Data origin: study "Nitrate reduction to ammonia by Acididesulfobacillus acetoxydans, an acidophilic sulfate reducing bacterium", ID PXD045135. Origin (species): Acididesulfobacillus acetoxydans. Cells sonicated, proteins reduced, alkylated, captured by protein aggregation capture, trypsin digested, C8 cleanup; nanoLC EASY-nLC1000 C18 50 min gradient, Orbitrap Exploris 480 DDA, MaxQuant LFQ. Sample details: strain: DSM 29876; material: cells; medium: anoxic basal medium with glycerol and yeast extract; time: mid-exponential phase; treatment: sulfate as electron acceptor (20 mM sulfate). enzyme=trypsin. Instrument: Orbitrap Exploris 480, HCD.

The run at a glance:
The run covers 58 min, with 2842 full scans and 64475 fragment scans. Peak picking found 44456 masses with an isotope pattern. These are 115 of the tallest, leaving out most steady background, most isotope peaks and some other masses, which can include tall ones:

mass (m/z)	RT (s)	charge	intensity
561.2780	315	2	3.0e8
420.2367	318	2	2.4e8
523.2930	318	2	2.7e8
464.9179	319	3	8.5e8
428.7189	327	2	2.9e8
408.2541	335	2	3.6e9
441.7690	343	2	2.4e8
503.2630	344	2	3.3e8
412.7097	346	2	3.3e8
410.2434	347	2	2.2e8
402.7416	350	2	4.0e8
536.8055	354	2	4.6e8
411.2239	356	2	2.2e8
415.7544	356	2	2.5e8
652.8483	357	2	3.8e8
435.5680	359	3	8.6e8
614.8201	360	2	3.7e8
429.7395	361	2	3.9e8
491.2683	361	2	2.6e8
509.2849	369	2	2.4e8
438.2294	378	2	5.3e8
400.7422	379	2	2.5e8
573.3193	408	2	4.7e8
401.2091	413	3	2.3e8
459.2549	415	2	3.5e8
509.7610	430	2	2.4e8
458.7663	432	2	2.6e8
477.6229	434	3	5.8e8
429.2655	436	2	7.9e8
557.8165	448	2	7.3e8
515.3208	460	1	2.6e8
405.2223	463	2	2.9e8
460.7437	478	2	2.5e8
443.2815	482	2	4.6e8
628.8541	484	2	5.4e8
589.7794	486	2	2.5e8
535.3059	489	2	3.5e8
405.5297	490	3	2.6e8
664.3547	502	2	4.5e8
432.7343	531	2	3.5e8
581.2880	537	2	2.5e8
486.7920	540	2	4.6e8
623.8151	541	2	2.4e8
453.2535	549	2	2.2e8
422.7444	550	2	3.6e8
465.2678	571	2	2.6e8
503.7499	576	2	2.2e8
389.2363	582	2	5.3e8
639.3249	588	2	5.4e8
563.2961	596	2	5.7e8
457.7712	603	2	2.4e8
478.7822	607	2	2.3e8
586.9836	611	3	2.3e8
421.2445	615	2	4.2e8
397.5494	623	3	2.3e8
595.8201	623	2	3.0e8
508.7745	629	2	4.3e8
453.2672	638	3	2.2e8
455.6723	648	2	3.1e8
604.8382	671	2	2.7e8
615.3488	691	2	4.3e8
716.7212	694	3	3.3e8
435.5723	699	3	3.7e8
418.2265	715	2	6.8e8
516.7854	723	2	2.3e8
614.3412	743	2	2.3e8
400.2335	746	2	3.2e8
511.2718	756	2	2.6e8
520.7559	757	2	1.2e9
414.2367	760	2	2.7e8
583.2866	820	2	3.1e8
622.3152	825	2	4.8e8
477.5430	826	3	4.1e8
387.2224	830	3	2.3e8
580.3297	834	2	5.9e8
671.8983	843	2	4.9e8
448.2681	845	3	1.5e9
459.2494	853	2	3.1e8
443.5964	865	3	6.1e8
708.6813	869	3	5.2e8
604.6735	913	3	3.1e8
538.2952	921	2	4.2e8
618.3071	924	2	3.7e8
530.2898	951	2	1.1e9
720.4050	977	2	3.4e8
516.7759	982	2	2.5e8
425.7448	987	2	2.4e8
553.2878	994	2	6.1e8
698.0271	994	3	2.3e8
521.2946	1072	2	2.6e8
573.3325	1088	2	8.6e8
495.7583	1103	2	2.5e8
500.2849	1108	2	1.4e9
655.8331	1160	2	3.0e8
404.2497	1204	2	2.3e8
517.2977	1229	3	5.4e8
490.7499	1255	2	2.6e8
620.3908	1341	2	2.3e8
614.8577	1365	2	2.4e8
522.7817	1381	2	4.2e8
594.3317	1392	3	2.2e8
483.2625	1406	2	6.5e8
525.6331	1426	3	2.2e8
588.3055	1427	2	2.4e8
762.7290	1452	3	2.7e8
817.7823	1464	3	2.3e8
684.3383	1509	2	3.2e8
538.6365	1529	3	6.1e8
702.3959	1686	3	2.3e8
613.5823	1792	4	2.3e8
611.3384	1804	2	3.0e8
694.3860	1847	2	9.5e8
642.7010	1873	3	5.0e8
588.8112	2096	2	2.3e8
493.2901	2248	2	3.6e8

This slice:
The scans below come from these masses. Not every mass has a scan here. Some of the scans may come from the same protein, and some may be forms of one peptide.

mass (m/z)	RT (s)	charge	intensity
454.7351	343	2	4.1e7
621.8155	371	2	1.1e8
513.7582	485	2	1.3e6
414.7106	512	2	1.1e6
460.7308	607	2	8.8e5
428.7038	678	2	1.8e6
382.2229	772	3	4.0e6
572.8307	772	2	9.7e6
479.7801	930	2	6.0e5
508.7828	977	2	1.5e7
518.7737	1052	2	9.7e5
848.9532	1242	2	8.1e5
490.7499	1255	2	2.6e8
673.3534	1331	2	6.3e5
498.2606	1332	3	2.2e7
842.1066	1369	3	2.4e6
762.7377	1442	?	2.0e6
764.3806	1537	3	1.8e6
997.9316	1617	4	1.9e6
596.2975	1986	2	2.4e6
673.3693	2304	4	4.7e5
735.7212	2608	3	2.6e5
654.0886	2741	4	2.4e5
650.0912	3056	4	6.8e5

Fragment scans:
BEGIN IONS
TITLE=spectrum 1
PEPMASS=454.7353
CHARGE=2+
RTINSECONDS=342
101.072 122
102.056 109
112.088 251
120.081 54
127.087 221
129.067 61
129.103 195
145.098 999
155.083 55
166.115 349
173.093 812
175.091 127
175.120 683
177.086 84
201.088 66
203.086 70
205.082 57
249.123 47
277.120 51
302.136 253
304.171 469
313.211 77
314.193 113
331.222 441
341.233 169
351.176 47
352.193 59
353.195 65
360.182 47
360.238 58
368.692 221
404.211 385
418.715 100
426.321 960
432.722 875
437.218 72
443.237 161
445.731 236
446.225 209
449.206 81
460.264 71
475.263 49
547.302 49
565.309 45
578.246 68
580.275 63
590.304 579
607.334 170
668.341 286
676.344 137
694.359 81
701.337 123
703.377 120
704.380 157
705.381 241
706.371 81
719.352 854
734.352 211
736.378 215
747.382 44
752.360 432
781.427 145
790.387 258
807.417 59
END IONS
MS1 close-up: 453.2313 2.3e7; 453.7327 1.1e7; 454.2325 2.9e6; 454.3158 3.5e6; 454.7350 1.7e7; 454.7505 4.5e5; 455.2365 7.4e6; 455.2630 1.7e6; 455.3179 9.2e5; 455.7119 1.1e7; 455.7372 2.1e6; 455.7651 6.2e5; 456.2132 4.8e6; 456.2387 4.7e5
Call: TAEFERR
Estimated confidence: 0.99
From: DegT/DnrJ/EryC1/StrS aminotransferase family (DEACI_0248, A0A8S0WDW4)
Matched peaks:
ion	m/z
a2	145.10
y5-NH3	719.35
b2	173.09
y1	175.12
y4-NH3	590.30
y4 2+	304.17
y2	331.22
y6 2+	404.21
y6-NH3	790.39
b3	302.14
R-NH3 immonium	112.09
parent-H2O 2+	445.73
y5 2+	368.69
y5	736.38
b6	734.35
parent-NH3 2+	446.23
y4	607.33
y3-NH3	443.24
y2-NH3	314.19
E immonium	102.06
b4	449.21
y2-H2O	313.21
y3	460.26
b5	578.25
AE internal	201.09
y6	807.42
b2-H2O	155.08
F immonium	120.08
EF internal	277.12
EF-CO internal	249.12
y5-NH3 2+	360.18

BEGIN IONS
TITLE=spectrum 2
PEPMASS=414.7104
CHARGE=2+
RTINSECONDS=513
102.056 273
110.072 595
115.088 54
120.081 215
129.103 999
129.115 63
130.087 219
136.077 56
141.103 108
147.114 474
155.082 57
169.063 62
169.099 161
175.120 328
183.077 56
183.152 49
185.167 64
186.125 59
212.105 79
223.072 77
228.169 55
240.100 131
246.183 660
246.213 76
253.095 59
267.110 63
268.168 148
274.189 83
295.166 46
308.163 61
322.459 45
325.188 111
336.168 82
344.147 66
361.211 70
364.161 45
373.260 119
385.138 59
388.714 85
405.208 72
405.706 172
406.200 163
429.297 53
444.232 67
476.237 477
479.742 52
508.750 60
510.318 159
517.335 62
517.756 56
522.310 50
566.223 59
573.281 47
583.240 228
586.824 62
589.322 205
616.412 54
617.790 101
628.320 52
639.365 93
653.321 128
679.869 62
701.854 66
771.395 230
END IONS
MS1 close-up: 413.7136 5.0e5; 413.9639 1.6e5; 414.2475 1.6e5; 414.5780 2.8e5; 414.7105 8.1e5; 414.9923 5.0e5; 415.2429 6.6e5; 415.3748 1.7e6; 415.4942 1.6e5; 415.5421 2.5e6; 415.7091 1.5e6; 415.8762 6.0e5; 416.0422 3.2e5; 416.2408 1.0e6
Call: GE(-h2o)AIDDVK
Estimated confidence: 0.85
From: CO-methylating acetyl-CoA synthase (DEACI_1304, A0A8S0WGF2)
Matched peaks:
ion	m/z
y1-H2O	129.10
y2	246.18
y4	476.24
y1	147.11
y7	771.40
b6	583.24
y1-NH3	130.09
y5	589.32
parent-H2O 2+	405.71
parent-NH3 2+	406.20
b3	240.10
a3	212.11
y3	361.21
IDD internal	344.15
b2	169.06
y5 2+	295.17

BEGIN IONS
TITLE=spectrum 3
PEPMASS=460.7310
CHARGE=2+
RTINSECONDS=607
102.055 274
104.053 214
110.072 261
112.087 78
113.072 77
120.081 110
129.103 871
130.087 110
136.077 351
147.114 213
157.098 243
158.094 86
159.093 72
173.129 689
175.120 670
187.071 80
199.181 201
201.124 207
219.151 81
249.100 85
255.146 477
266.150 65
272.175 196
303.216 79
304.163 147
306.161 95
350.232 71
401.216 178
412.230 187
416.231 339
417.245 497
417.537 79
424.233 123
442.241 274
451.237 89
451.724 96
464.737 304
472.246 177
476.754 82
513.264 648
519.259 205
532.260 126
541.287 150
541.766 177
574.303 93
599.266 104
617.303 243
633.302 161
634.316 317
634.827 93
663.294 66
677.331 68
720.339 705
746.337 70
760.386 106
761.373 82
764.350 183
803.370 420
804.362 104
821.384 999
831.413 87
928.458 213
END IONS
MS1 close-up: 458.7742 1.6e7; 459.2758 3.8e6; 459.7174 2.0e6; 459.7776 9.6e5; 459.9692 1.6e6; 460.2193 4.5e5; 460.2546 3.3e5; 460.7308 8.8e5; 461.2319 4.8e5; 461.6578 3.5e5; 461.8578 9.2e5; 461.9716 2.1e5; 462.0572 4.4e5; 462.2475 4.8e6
Call: SLSTMPER
Estimated confidence: 0.99
From: ParE toxin of type II toxin-antitoxin system, parDE (DEACI_2611, A0A8S0WZL2)
Matched peaks:
ion	m/z
y6	720.34
a2	173.13
y1	175.12
E immonium	102.06
b6	617.30
M immonium	104.05
b2	201.12
y3	401.22
y5	633.30
y2	304.16
y4	532.26
parent-H2O 2+	451.72
y1-NH3	158.09
R-NH3 immonium	112.09
b7	746.34

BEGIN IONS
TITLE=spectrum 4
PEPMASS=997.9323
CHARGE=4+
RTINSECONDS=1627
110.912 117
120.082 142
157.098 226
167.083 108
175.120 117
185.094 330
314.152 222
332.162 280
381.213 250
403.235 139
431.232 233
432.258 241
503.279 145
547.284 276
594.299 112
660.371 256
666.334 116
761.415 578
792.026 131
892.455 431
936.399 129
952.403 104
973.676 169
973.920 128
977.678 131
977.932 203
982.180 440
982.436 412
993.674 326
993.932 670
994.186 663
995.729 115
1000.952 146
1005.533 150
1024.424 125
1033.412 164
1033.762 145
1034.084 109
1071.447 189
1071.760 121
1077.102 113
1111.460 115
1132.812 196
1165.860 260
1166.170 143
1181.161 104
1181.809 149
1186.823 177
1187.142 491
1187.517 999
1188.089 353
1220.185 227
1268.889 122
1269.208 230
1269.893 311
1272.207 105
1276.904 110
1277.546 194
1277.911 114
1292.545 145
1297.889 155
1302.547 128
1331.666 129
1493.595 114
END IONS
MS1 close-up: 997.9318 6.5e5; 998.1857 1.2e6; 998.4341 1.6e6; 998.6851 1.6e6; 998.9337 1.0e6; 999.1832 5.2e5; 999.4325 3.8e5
Call: unknown

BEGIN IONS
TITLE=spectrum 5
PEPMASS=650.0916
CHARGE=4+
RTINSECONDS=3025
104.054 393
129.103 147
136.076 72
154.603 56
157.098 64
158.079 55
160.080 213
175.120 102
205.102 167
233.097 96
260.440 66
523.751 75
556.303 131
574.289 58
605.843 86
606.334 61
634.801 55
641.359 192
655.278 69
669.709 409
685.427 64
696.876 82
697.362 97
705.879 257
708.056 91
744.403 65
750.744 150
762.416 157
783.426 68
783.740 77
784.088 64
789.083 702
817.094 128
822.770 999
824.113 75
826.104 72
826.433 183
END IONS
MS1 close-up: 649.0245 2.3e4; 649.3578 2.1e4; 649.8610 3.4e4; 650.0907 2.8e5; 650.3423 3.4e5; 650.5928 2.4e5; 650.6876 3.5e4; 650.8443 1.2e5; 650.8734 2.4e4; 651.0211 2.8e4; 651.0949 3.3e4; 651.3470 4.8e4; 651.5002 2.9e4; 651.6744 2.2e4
Call: MTDQDIRDVIEAVQTVVEHSRR
Estimated confidence: 0.90
From: DegT/DnrJ/EryC1/StrS aminotransferase family (DEACI_0248, A0A8S0WDW4)
Matched peaks:
ion	m/z
y21 3+	822.77
y20 3+	789.08
y17 3+	669.71
M immonium	104.05
y12 2+	705.88
y11 2+	641.36
a2	205.10
y13 2+	762.42
y19 3+	750.74
y9 2+	556.30
y1	175.12
y12-NH3 2+	697.36
b2	233.10
y18 3+	708.06
y10 2+	605.84
y12-H2O 2+	696.88
y6	783.43

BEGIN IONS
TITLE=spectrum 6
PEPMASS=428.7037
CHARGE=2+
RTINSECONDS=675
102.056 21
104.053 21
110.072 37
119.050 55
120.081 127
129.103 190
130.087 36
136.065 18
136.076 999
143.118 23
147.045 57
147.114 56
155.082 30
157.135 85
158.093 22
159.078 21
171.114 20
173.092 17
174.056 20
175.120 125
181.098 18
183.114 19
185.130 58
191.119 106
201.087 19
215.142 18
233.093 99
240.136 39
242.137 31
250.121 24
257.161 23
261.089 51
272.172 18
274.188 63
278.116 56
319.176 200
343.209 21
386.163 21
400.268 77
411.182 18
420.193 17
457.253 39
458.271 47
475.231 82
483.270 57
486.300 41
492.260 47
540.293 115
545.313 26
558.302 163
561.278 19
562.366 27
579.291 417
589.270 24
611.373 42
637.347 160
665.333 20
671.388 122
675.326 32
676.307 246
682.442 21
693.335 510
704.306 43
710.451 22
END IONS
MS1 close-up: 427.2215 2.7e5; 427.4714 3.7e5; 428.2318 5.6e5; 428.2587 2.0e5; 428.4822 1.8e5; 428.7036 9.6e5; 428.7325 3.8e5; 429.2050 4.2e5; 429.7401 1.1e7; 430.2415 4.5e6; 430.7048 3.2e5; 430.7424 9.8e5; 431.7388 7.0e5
Call: YNEAFGR
Estimated confidence: 0.70
From: DegT/DnrJ/EryC1/StrS aminotransferase family (DEACI_0248, A0A8S0WDW4), if the peptide is right
Matched peaks:
ion	m/z
Y immonium	136.08
y6	693.34
y5	579.29
y6-NH3	676.31
F immonium	120.08
y1	175.12
b2	278.12
b2-NH3	261.09
y6-H2O	675.33
a2	250.12
y1-NH3	158.09
E immonium	102.06
y5-H2O	561.28
EA internal	201.09
parent-NH3 2+	420.19
EA-CO internal	173.09

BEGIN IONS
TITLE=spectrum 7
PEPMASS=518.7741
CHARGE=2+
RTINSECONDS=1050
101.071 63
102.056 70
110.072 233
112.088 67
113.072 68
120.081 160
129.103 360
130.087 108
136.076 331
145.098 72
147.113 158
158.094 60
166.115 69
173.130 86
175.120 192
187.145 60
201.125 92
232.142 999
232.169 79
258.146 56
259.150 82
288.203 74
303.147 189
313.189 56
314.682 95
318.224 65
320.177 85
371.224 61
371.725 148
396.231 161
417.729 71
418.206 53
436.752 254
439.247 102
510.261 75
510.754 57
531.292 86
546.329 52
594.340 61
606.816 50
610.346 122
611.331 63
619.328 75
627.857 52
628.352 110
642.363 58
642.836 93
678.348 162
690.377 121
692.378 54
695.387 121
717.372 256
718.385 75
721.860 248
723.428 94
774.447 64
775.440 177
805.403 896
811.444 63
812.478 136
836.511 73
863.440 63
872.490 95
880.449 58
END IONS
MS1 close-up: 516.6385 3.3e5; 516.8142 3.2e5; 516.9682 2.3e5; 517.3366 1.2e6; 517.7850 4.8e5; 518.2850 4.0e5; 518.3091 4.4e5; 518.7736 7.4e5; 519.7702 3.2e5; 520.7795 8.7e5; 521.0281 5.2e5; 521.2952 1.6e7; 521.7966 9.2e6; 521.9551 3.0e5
Call: YRWLADGR
Estimated confidence: 0.99
From: 1-acylglycerophosphocholine O-acyltransferase (DEACI_0621, A0A8S0XB35)
Matched peaks:
ion	m/z
y2	232.14
b6	805.40
Y immonium	136.08
y6	717.37
y1	175.12
b2-NH3	303.15
b5	690.38
y5	531.29
b2	320.18
parent-NH3 2+	510.26
R-NH3 immonium	112.09
y1-NH3	158.09
y4	418.21

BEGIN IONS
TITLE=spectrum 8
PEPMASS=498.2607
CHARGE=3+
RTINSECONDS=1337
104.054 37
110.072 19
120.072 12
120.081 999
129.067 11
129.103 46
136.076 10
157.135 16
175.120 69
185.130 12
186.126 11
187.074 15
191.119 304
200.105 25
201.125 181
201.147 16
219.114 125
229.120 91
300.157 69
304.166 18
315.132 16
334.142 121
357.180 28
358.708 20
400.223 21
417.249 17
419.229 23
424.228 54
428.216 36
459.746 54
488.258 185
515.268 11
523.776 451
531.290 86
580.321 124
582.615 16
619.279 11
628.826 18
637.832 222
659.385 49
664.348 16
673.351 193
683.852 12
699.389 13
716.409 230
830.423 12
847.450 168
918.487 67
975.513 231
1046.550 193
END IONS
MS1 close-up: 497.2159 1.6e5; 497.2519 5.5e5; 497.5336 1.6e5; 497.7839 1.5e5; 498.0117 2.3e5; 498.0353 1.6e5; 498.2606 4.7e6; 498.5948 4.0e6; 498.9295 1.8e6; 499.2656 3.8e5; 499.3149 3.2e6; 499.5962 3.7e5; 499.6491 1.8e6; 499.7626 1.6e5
Call: FADIAGAMGKNIER
Estimated confidence: 0.99
From: 1,3-propanediol dehydrogenase (DEACI_0773, A0A8S0VVU0)
Matched peaks:
ion	m/z
F immonium	120.08
y10 2+	523.78
a2	191.12
y9	975.51
y6	716.41
y12 2+	637.83
y10	1046.55
y13 2+	673.35
y9 2+	488.26
DI-CO internal	201.13
y7	847.45
b2	219.11
y11 2+	580.32
b3	334.14
DI internal	229.12
y4	531.29
y1	175.12
ADI internal	300.16
y8	918.49
y8 2+	459.75
y7 2+	424.23
y5	659.39
M immonium	104.05
NIE internal	357.18
AGA internal	200.11
y3-NH3	400.22
y6 2+	358.71
y12-H2O 2+	628.83
y2	304.17
y3	417.25
IA-CO internal	157.14
y13-H2O 2+	664.35
AD internal	187.07
y6-NH3	699.39
y7-NH3	830.42
IA internal	185.13
y10-NH3 2+	515.27
AG internal	129.07
GK internal	186.13

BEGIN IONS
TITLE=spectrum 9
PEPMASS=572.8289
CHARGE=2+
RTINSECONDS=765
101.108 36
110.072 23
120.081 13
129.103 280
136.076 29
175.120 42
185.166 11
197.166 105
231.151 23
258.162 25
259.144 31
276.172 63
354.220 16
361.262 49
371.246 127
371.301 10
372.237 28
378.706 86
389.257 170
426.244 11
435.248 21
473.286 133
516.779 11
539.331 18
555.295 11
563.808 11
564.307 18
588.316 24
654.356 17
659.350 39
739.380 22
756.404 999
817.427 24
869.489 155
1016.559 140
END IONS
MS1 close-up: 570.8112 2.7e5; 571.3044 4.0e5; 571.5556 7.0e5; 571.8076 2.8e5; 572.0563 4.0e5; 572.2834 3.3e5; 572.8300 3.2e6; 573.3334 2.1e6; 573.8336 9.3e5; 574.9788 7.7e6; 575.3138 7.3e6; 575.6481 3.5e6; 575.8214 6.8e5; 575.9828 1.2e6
Call: KFIPADGGIAR
Estimated confidence: 0.99
From: CO-methylating acetyl-CoA synthase (DEACI_1304, A0A8S0WGF2)
Matched peaks:
ion	m/z
y8	756.40
b3	389.26
y9	869.49
y10	1016.56
y5	473.29
b3-H2O	371.25
y8 2+	378.71
b2	276.17
a3	361.26
y1	175.12
y7	659.35
a1	101.11
b2-NH3	259.14
b2-H2O	258.16
y6	588.32
y8-NH3	739.38
y9 2+	435.25
F immonium	120.08
y9-H2O 2+	426.24

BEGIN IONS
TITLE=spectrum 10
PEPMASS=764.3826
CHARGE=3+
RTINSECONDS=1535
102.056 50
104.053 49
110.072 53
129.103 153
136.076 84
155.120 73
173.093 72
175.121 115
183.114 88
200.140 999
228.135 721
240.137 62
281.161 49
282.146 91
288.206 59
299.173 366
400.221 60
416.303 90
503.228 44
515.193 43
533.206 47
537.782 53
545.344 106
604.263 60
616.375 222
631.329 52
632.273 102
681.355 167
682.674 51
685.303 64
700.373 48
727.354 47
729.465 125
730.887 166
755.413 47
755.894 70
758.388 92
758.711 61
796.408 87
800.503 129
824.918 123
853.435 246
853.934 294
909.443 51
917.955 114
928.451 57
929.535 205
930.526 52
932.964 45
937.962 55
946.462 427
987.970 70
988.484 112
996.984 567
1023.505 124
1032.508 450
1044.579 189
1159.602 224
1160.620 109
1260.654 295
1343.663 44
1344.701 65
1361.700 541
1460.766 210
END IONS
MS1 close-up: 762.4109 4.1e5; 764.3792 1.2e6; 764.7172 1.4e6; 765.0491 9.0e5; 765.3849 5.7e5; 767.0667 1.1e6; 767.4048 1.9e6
Call: NLATGEGGMVTTDDEALAEKIR
Estimated confidence: 0.99
From: DegT/DnrJ/EryC1/StrS aminotransferase family (DEACI_0248, A0A8S0WDW4)
Matched peaks:
ion	m/z
a2	200.14
b2	228.14
y19 2+	996.98
y12	1361.70
y20 2+	1032.51
y18 2+	946.46
b3	299.17
y11	1260.65
y16 2+ isotope	853.93
y16 2+	853.44
y10	1159.60
y5	616.38
y13	1460.77
y8	929.54
y9	1044.58
y12 2+	681.36
y13 2+	730.89
y7	800.50
y6	729.47
y20-H2O 2+	1023.51
y15 2+	824.92
y1	175.12
y17 2+	917.96
y19-NH3 2+	988.48
y4	545.34
parent-H2O 3+	758.39
b3-NH3	282.15
y3	416.30
y14 2+	796.41
AT internal	173.09
y19-H2O 2+	987.97
parent-NH3 3+	758.71
b4	400.22
y2	288.21
y17-NH3 2+	909.44
E immonium	102.06
M immonium	104.05
b3-H2O	281.16

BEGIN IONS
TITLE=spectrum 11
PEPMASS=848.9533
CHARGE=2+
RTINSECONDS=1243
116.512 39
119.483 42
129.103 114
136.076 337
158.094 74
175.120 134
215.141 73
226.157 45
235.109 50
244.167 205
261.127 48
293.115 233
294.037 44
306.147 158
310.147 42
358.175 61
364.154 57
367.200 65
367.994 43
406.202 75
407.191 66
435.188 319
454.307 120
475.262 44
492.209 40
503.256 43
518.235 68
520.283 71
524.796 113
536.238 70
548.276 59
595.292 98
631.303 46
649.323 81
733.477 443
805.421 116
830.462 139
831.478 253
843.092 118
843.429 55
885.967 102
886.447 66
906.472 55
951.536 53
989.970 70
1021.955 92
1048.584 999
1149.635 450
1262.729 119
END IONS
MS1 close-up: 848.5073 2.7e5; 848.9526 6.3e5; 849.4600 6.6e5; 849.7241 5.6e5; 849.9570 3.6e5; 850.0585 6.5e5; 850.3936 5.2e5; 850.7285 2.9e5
Call: AAYEITPTGPNQPIPK
Estimated confidence: 0.90
From: CO-methylating acetyl-CoA synthase (DEACI_1304, A0A8S0WGF2)
Matched peaks:
ion	m/z
y10	1048.58
y11	1149.64
Y immonium	136.08
b4	435.19
YE internal	293.12
y2	244.17
b3	306.15
y4	454.31
y12	1262.73
y1-H2O	129.10
y10 2+	524.80
b6	649.32
YEI internal	406.20
IT internal	215.14
a5	520.28
b5	548.28
AYE internal	364.15
y9	951.54
AY internal	235.11
y2-H2O	226.16

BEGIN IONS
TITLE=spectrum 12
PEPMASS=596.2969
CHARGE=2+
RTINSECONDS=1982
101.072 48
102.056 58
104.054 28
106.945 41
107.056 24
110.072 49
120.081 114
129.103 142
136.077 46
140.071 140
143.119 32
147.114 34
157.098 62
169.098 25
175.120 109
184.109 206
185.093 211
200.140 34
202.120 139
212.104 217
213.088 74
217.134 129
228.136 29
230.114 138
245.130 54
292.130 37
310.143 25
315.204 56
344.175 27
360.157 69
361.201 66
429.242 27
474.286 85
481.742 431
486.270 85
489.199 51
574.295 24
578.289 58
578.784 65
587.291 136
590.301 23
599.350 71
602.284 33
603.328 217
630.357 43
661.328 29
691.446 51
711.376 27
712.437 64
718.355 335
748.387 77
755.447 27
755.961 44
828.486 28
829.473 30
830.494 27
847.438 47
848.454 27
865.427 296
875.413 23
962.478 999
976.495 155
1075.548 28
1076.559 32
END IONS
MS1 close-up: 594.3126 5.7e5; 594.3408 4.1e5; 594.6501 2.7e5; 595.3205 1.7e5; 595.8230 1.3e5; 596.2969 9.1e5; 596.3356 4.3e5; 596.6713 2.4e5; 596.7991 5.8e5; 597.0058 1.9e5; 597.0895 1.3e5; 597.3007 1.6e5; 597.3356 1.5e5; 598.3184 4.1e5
Call: QTPFDEIWR
Estimated confidence: 0.99
From: Coenzyme PQQ synthesis protein E (DEACI_2421, A0A8S0VXB5)
Matched peaks:
ion	m/z
y7	962.48
y7 2+	481.74
y5	718.36
y6	865.43
b2-H2O	212.10
y4	603.33
a2	202.12
b2	230.11
parent-H2O 2+	587.29
PF-CO internal	217.13
F immonium	120.08
y1	175.12
y3	474.29
b2-NH3	213.09
PFD internal	360.16
y2	361.20
E immonium	102.06
PF internal	245.13
PFDE internal	489.20
a1	101.07
PFDEI internal	602.28
y2-NH3	344.18
b3-NH3	310.14
Likely co-fragmented peptide: FFRPAEVEVLLGNPAK, 3+, precursor 596.34. Ions: y1 147.11, y3 315.20, y5 486.27, y6 599.35, y7 712.44, b6 748.39, b8 976.50

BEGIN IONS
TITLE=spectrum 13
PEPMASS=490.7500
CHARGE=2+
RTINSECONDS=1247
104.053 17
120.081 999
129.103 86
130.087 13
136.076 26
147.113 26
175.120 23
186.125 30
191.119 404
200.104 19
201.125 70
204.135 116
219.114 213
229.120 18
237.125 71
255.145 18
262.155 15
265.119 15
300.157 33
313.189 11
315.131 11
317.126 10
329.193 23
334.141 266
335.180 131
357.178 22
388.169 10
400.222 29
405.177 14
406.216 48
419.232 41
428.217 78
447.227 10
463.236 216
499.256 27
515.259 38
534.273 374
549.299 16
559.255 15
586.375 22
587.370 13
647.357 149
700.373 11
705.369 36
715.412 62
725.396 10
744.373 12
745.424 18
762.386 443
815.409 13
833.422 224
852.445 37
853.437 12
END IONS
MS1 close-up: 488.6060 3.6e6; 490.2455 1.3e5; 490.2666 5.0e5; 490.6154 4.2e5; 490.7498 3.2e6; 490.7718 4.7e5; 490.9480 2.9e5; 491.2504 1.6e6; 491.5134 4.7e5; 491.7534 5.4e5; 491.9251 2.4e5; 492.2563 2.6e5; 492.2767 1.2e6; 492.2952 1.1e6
Against scan 8, the neutral mass is about 512.27 Da lighter. Recurring here: that scan's b2 and b3. Shifted by that mass: that scan's y5 to 147.11 (y1 here), y6 to 204.14 (y2 here), y7 to 335.18 (y3 here), y8 to 406.22 (y4 here), y9 to 463.24 (y5 here).
Call: FADIAGAMGK
Estimated confidence: 0.99
From: 1,3-propanediol dehydrogenase (DEACI_0773, A0A8S0VVU0)
Matched peaks:
ion	m/z
F immonium	120.08
y8	762.39
a2	191.12
y6	534.27
b3	334.14
y9	833.42
y5	463.24
b2	219.11
y7	647.36
y3	335.18
y2	204.14
y1-H2O	129.10
DI-CO internal	201.13
y4	406.22
a4	419.23
ADI internal	300.16
y2-H2O	186.13
y1	147.11
DIAG internal	357.18
AGA internal	200.10
DI internal	229.12
M immonium	104.05
y1-NH3	130.09
y9-H2O	815.41
y8-H2O	744.37
IAGA internal	313.19
b4	447.23

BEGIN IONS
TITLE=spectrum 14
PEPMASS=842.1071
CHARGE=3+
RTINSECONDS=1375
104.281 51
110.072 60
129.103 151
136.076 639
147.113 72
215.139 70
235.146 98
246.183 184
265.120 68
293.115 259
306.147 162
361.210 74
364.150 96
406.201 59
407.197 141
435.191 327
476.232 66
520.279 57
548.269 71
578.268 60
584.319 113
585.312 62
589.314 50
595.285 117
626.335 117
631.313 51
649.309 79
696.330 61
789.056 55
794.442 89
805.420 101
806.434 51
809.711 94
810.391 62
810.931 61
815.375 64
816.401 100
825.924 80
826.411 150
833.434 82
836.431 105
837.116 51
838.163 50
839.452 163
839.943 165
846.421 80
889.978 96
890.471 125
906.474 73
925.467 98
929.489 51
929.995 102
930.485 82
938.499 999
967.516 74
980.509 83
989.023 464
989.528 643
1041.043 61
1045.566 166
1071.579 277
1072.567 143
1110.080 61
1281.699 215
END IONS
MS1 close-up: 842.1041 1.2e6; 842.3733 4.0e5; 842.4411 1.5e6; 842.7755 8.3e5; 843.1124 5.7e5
Compared with scan 11, the neutral mass is about 827.41 Da heavier. Shared peaks include scan 11's b3, b4, b5 and b6. Moved by the same mass, divided by the ion's charge: scan 11's y2 to 1071.58 (y10 here), y4 to 1281.70 (y12 here), y10 2+ to 938.50 (y18 2+ here).
Call: AAYEITPTGPNQPIPKGEAIDDVK
Estimated confidence: 0.99
From: CO-methylating acetyl-CoA synthase (DEACI_1304, A0A8S0WGF2)
Matched peaks:
ion	m/z
y18 2+	938.50
y19 2+ isotope	989.53
Y immonium	136.08
y19 2+	989.02
b4	435.19
y10	1071.58
YE internal	293.12
y12	1281.70
y2	246.18
y20 2+	1045.57
b16 2+	839.94
y16 2+	839.45
b3	306.15
y1-H2O	129.10
a4	407.20
y17 2+ isotope	890.47
PTGPNQ internal	595.29
y11-NH3 2+	584.32
parent-NH3 3+	836.43
y18-NH3 2+	930.00
AYE internal	364.15
y17 2+	889.98
y19-NH3 2+	980.51
y8	846.42
b6	649.31
y3	361.21
y1	147.11
b5	548.27
IT internal	215.14
YE-CO internal	265.12
y4	476.23
y15 2+	810.93
y21 2+	1110.08
YEI internal	406.20
a5	520.28
y18-H2O 2+	929.49
b6-H2O	631.31
y5	589.31

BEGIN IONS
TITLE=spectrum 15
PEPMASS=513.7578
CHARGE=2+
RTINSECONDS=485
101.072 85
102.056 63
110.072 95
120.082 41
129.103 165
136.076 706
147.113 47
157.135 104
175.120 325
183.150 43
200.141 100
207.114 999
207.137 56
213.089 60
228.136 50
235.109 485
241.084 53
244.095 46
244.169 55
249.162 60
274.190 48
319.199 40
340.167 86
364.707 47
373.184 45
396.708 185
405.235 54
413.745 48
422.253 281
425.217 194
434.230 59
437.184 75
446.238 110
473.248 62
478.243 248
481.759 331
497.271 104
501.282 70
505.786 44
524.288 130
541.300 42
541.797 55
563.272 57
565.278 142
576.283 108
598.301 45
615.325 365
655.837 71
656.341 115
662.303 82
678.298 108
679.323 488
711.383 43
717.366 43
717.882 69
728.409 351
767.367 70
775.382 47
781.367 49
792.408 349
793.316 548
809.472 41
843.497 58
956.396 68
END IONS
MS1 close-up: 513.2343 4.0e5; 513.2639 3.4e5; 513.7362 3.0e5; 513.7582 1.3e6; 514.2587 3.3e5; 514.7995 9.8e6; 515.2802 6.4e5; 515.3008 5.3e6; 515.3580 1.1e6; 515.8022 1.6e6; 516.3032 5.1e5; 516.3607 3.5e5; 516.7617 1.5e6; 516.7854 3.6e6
Call: not identified

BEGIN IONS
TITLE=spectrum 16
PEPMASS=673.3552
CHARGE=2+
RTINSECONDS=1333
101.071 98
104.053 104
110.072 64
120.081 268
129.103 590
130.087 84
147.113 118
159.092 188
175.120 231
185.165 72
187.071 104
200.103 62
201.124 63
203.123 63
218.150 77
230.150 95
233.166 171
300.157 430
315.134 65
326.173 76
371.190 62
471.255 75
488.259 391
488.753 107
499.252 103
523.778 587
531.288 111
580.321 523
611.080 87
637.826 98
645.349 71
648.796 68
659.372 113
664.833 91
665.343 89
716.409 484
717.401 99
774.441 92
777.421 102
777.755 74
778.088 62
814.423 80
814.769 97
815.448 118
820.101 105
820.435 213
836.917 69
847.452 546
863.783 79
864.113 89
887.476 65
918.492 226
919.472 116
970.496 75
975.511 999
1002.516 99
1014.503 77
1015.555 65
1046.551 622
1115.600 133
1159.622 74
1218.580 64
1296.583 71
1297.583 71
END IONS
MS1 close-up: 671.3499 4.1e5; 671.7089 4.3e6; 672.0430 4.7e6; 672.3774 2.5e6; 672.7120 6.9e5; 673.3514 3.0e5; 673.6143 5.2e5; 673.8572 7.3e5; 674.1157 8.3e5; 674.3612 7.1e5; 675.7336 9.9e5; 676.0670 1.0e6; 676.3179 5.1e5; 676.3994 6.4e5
Compared with scan 8, this peptide measures about 147.06 Da lighter. The two peak together, so the shorter may have broken off the longer in the ion source. The peaks in common include scan 8's y7, y8, y9, y9 2+, y10, y10 2+, y11 2+ and y12 2+. Shifted by that mass: that scan's b3 to 187.07 (b2 here).
Call: ADIAGAMGKNIER
Estimated confidence: 0.99
From: 1,3-propanediol dehydrogenase (DEACI_0773, A0A8S0VVU0)
Matched peaks:
ion	m/z
y9	975.51
y10	1046.55
y10 2+	523.78
y7	847.45
y11 2+	580.32
y6	716.41
b3	300.16
y9 2+	488.26
y1	175.12
y8	918.49
y5	659.37
y4	531.29
b2	187.07
M immonium	104.05
b6	499.25
y12 2+	637.83
parent-NH3 2+	664.83
a6	471.26
y11	1159.62
b4	371.19
AGA internal	200.10

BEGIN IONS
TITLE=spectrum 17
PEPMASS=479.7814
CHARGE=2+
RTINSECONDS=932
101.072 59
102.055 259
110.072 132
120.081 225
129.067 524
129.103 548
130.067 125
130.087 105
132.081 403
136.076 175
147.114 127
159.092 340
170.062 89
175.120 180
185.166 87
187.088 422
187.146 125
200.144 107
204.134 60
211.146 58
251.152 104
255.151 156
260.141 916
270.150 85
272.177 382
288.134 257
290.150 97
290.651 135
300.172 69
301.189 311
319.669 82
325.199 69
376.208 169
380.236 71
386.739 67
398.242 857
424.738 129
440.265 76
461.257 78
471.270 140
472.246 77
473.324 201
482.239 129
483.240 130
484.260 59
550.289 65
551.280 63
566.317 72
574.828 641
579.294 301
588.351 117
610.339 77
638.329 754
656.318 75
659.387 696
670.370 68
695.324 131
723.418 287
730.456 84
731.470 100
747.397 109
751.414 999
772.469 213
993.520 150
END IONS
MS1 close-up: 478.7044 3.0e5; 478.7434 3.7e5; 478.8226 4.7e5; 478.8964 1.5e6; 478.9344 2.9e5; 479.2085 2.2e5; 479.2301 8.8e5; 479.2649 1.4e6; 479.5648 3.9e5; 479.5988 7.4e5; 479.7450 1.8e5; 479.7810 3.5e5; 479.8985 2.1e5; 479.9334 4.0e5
Call: WLADGRLK
Estimated confidence: 0.99
From: 1-acylglycerophosphocholine O-acyltransferase (DEACI_0621, A0A8S0XB35)
Matched peaks:
ion	m/z
y6	659.39
y1-H2O	129.10
a2	272.18
W immonium	159.09
y7	772.47
y4	473.32
parent-NH3 2+	471.27
y1	147.11
y5	588.35
y1-NH3	130.09
b2	300.17
y7 2+	386.74

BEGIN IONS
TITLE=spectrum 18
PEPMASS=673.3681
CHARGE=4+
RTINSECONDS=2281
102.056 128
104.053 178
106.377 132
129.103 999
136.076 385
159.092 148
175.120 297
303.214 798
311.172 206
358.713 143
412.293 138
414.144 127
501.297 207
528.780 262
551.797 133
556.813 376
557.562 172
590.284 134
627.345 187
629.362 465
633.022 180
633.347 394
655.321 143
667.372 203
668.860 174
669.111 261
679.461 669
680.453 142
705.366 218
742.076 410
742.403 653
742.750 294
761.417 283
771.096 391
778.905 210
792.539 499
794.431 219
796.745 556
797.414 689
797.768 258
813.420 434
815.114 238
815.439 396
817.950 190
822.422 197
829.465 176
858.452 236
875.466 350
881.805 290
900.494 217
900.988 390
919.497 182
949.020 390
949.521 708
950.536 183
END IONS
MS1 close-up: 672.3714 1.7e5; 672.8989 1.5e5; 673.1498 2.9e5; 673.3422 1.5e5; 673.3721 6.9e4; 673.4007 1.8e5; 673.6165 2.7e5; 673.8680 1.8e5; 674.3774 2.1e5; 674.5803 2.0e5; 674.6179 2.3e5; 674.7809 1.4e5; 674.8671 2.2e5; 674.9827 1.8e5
Call: no reliable match

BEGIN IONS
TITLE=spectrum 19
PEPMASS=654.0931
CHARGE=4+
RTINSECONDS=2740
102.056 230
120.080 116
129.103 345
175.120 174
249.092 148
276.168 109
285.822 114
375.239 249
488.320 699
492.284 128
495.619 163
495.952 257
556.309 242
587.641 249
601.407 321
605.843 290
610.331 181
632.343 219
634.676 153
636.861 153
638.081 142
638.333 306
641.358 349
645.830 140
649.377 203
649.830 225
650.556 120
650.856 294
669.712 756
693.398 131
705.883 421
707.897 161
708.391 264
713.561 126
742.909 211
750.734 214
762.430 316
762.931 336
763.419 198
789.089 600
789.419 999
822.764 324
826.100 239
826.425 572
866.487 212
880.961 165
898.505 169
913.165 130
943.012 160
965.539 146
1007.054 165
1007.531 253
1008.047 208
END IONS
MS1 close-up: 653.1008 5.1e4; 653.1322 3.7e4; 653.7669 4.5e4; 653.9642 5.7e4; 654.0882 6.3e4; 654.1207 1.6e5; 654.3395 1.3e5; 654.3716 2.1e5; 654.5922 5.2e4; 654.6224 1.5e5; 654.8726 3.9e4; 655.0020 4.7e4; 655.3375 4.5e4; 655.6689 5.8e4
Relative to scan 5, this peptide measures about 16.01 Da heavier. Shared peaks include scan 5's y10 2+, y11 2+, y12 2+, y13 2+, y17 3+, y19 3+, y20 3+ and y21 3+.
Call: M(ox)TDQDIRDVIEAVQTVVEHSRR
Estimated confidence: 0.90
From: DegT/DnrJ/EryC1/StrS aminotransferase family (DEACI_0248, A0A8S0WDW4)
Matched peaks:
ion	m/z
y20 3+ isotope	789.42
y17 3+	669.71
y20 3+	789.09
y12 2+	705.88
y11 2+	641.36
y13 2+ isotope	762.93
y21 3+	822.76
y13 2+	762.43
y10 2+	605.84
y9 2+	556.31
E immonium	102.06
parent-NH3 4+	649.83
y11-H2O 2+	632.34
y19 3+	750.73
y1	175.12
b2	249.09
y8-H2O	965.54
y8 2+	492.28

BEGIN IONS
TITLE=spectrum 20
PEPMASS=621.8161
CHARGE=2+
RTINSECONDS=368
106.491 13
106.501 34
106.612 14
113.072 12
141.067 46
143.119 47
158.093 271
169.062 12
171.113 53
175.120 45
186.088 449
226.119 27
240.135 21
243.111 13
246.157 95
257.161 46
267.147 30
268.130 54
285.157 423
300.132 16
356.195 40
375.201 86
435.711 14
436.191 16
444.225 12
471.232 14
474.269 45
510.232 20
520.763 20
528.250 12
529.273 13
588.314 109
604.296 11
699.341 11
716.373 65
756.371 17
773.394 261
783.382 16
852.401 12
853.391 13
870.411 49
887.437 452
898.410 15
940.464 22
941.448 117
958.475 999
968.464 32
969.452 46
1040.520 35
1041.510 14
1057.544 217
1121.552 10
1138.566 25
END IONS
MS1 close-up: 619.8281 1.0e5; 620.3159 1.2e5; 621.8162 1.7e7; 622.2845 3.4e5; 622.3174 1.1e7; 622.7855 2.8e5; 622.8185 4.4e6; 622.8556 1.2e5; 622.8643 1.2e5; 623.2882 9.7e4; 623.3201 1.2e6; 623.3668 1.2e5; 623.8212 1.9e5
Call: NAVANGQNVEAR
Estimated confidence: 0.99
From: 1,3-propanediol dehydrogenase (DEACI_0773, A0A8S0VVU0)
Matched peaks:
ion	m/z
y9	958.48
y8	887.44
b2	186.09
b3	285.16
a2	158.09
y7	773.39
y10	1057.54
y9-NH3	941.45
y5	588.31
y2	246.16
y3	375.20
y6	716.37
b3-NH3	268.13
AV internal	171.11
y8-NH3	870.41
AV-CO internal	143.12
a3	257.16
y1	175.12
y4	474.27
b4	356.20
y10-NH3	1040.52
b3-H2O	267.15
y9-H2O	940.46
b6-NH3	510.23
y10-NH3 2+	520.76
y7-NH3	756.37
NGQ internal	300.13
y8-NH3 2+	435.71
y9-NH3 2+	471.23
y10 2+	529.27
QN internal	243.11
y8 2+	444.23
b2-NH3	169.06
y6-NH3	699.34

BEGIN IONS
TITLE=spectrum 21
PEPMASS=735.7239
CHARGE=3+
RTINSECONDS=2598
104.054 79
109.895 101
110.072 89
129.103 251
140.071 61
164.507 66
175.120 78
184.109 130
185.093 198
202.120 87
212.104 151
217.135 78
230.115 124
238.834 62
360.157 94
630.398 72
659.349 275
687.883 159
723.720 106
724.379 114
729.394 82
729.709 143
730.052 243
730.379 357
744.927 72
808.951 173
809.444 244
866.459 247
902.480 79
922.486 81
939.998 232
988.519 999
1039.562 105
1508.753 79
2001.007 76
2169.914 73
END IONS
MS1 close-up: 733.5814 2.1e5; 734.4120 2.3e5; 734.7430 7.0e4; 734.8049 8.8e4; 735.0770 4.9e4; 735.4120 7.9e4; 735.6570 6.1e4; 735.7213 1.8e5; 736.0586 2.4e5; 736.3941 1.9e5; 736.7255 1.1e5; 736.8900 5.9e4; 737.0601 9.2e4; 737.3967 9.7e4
Relative to scan 12, the neutral mass is about 1013.57 Da heavier. The peaks in common include scan 12's b2 and y1. Moved by the same mass, divided by the ion's charge: that scan's y7 2+ to 988.52 (y16 2+ here).
Call: QTPFDEIWRSSEVLQTLR
Estimated confidence: 0.90
From: Coenzyme PQQ synthesis protein E (DEACI_2421, A0A8S0VXB5)
Matched peaks:
ion	m/z
y16 2+	988.52
y16 3+	659.35
y14 2+	866.46
parent-NH3 3+	730.05
y15 2+	940.00
y13 2+	808.95
y11 2+	687.88
b2-H2O	212.10
parent-H2O 3+	729.71
b2	230.12
PFD internal	360.16
a2	202.12
y1	175.12
y5	630.40

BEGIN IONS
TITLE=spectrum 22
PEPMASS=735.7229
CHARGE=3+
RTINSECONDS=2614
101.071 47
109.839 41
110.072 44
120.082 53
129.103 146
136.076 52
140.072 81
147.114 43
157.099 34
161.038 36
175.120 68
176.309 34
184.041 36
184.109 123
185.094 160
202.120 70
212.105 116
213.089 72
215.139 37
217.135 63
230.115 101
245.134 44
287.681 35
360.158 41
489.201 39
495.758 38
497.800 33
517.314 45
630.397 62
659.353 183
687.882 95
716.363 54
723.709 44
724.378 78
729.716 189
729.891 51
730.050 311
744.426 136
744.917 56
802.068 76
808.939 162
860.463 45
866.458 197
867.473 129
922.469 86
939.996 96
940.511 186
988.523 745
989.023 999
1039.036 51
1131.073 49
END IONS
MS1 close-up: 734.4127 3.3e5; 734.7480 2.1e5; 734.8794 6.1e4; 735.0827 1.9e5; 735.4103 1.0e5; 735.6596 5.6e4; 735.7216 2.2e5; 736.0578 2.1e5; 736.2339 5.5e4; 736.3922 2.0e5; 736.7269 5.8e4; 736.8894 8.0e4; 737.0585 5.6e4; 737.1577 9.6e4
Same precursor as scan 21 and at about the same time. Shared peaks include scan 21's y1, y5, y11 2+, y13 2+, y14 2+, y15 2+, y16 2+ and y16 3+.
Call: QTPFDEIWRSSEVLQTLR
Estimated confidence: 0.99
From: Coenzyme PQQ synthesis protein E (DEACI_2421, A0A8S0VXB5)
Matched peaks:
ion	m/z
y16 2+ isotope	989.02
y16 2+	988.52
parent-NH3 3+	730.05
y14 2+	866.46
parent-H2O 3+	729.72
y16 3+	659.35
y13 2+	808.94
y12 2+	744.43
b2-H2O	212.11
b2	230.12
y15 2+	940.00
y11 2+	687.88
b2-NH3	213.09
a2	202.12
y1	175.12
y5	630.40
F immonium	120.08
y17 2+	1039.04
a1	101.07
y4	517.31
PFD internal	360.16
PFDE internal	489.20
TL internal	215.14

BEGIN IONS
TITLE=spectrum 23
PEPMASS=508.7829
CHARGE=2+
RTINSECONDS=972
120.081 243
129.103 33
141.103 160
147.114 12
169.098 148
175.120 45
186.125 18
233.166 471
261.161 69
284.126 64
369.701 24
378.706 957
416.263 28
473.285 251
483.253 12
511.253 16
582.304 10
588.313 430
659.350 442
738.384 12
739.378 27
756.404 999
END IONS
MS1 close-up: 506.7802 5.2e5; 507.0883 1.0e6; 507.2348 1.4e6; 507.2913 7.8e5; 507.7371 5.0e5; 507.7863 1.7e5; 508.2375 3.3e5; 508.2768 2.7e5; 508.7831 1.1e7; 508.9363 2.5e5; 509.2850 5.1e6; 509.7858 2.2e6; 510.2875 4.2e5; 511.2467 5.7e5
Against scan 9, the neutral mass is about 128.09 Da lighter. The peaks in common include that scan's y1, y5, y6, y7, y8 and y8 2+. Shifted by that mass: that scan's b3 to 261.16 (b2 here).
Call: FIPADGGIAR
Estimated confidence: 0.99
From: CO-methylating acetyl-CoA synthase (DEACI_1304, A0A8S0WGF2)
Matched peaks:
ion	m/z
y8	756.40
y8 2+	378.71
a2	233.17
y7	659.35
y6	588.31
y5	473.29
F immonium	120.08
PA-CO internal	141.10
PA internal	169.10
b2	261.16
PAD internal	284.13
y1	175.12
y4	416.26
y8-NH3	739.38
y8-H2O 2+	369.70
PADGGI internal	511.25

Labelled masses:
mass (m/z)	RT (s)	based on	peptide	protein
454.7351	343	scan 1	TAEFERR	DegT/DnrJ/EryC1/StrS aminotransferase family (A0A8S0WDW4)
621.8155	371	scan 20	NAVANGQNVEAR	1,3-propanediol dehydrogenase (A0A8S0VVU0)
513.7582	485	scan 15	unassigned	-
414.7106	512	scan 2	GE(-h2o)AIDDVK	CO-methylating acetyl-CoA synthase (A0A8S0WGF2)
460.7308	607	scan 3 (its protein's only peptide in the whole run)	SLSTMPER	ParE toxin of type II toxin-antitoxin system, parDE (A0A8S0WZL2) (rests on one peptide)
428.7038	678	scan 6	YNEAFGR (uncertain)	DegT/DnrJ/EryC1/StrS aminotransferase family (A0A8S0WDW4), if the peptide is right
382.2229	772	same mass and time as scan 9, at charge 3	KFIPADGGIAR	CO-methylating acetyl-CoA synthase (A0A8S0WGF2)
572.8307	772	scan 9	KFIPADGGIAR	CO-methylating acetyl-CoA synthase (A0A8S0WGF2)
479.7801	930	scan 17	WLADGRLK	1-acylglycerophosphocholine O-acyltransferase (A0A8S0XB35)
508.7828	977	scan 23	FIPADGGIAR	CO-methylating acetyl-CoA synthase (A0A8S0WGF2)
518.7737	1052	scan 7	YRWLADGR	1-acylglycerophosphocholine O-acyltransferase (A0A8S0XB35)
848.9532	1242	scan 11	AAYEITPTGPNQPIPK	CO-methylating acetyl-CoA synthase (A0A8S0WGF2)
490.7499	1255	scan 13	FADIAGAMGK	1,3-propanediol dehydrogenase (A0A8S0VVU0)
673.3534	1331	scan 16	ADIAGAMGKNIER	1,3-propanediol dehydrogenase (A0A8S0VVU0)
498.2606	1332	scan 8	FADIAGAMGKNIER	1,3-propanediol dehydrogenase (A0A8S0VVU0)
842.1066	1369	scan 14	AAYEITPTGPNQPIPKGEAIDDVK	CO-methylating acetyl-CoA synthase (A0A8S0WGF2)
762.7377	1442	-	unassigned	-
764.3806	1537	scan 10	NLATGEGGMVTTDDEALAEKIR	DegT/DnrJ/EryC1/StrS aminotransferase family (A0A8S0WDW4)
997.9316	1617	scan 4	unassigned	-
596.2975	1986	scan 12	QTPFDEIWR	Coenzyme PQQ synthesis protein E (A0A8S0VXB5)
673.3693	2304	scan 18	unassigned	-
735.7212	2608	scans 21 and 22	QTPFDEIWRSSEVLQTLR	Coenzyme PQQ synthesis protein E (A0A8S0VXB5)
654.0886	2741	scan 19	M(ox)TDQDIRDVIEAVQTVVEHSRR	DegT/DnrJ/EryC1/StrS aminotransferase family (A0A8S0WDW4)
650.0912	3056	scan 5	MTDQDIRDVIEAVQTVVEHSRR	DegT/DnrJ/EryC1/StrS aminotransferase family (A0A8S0WDW4)

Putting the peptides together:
- Scans 1, 5, 10 and 19: 3 peptides of DegT/DnrJ/EryC1/StrS aminotransferase family (DEACI_0248, A0A8S0WDW4). These scans cover residues 37-43, 186-207 and 366-387 of its 387 residues. Scan 6 may belong here too.
- Scans 2, 9, 11, 14 and 23: 5 peptides of CO-methylating acetyl-CoA synthase (DEACI_1304, A0A8S0WGF2). These scans cover residues 535-558 and 653-663 of its 726 residues.
- Scans 7 and 17: 2 peptides of 1-acylglycerophosphocholine O-acyltransferase (DEACI_0621, A0A8S0XB35). These scans cover residues 126-135 of its 247 residues.
- Scans 8, 13, 16 and 20: 4 peptides of 1,3-propanediol dehydrogenase (DEACI_0773, A0A8S0VVU0). These scans cover residues 233-244 and 304-317 of its 387 residues.
- Scans 12, 21 and 22: 2 peptides of Coenzyme PQQ synthesis protein E (DEACI_2421, A0A8S0VXB5). These scans cover residues 267-284 of its 331 residues.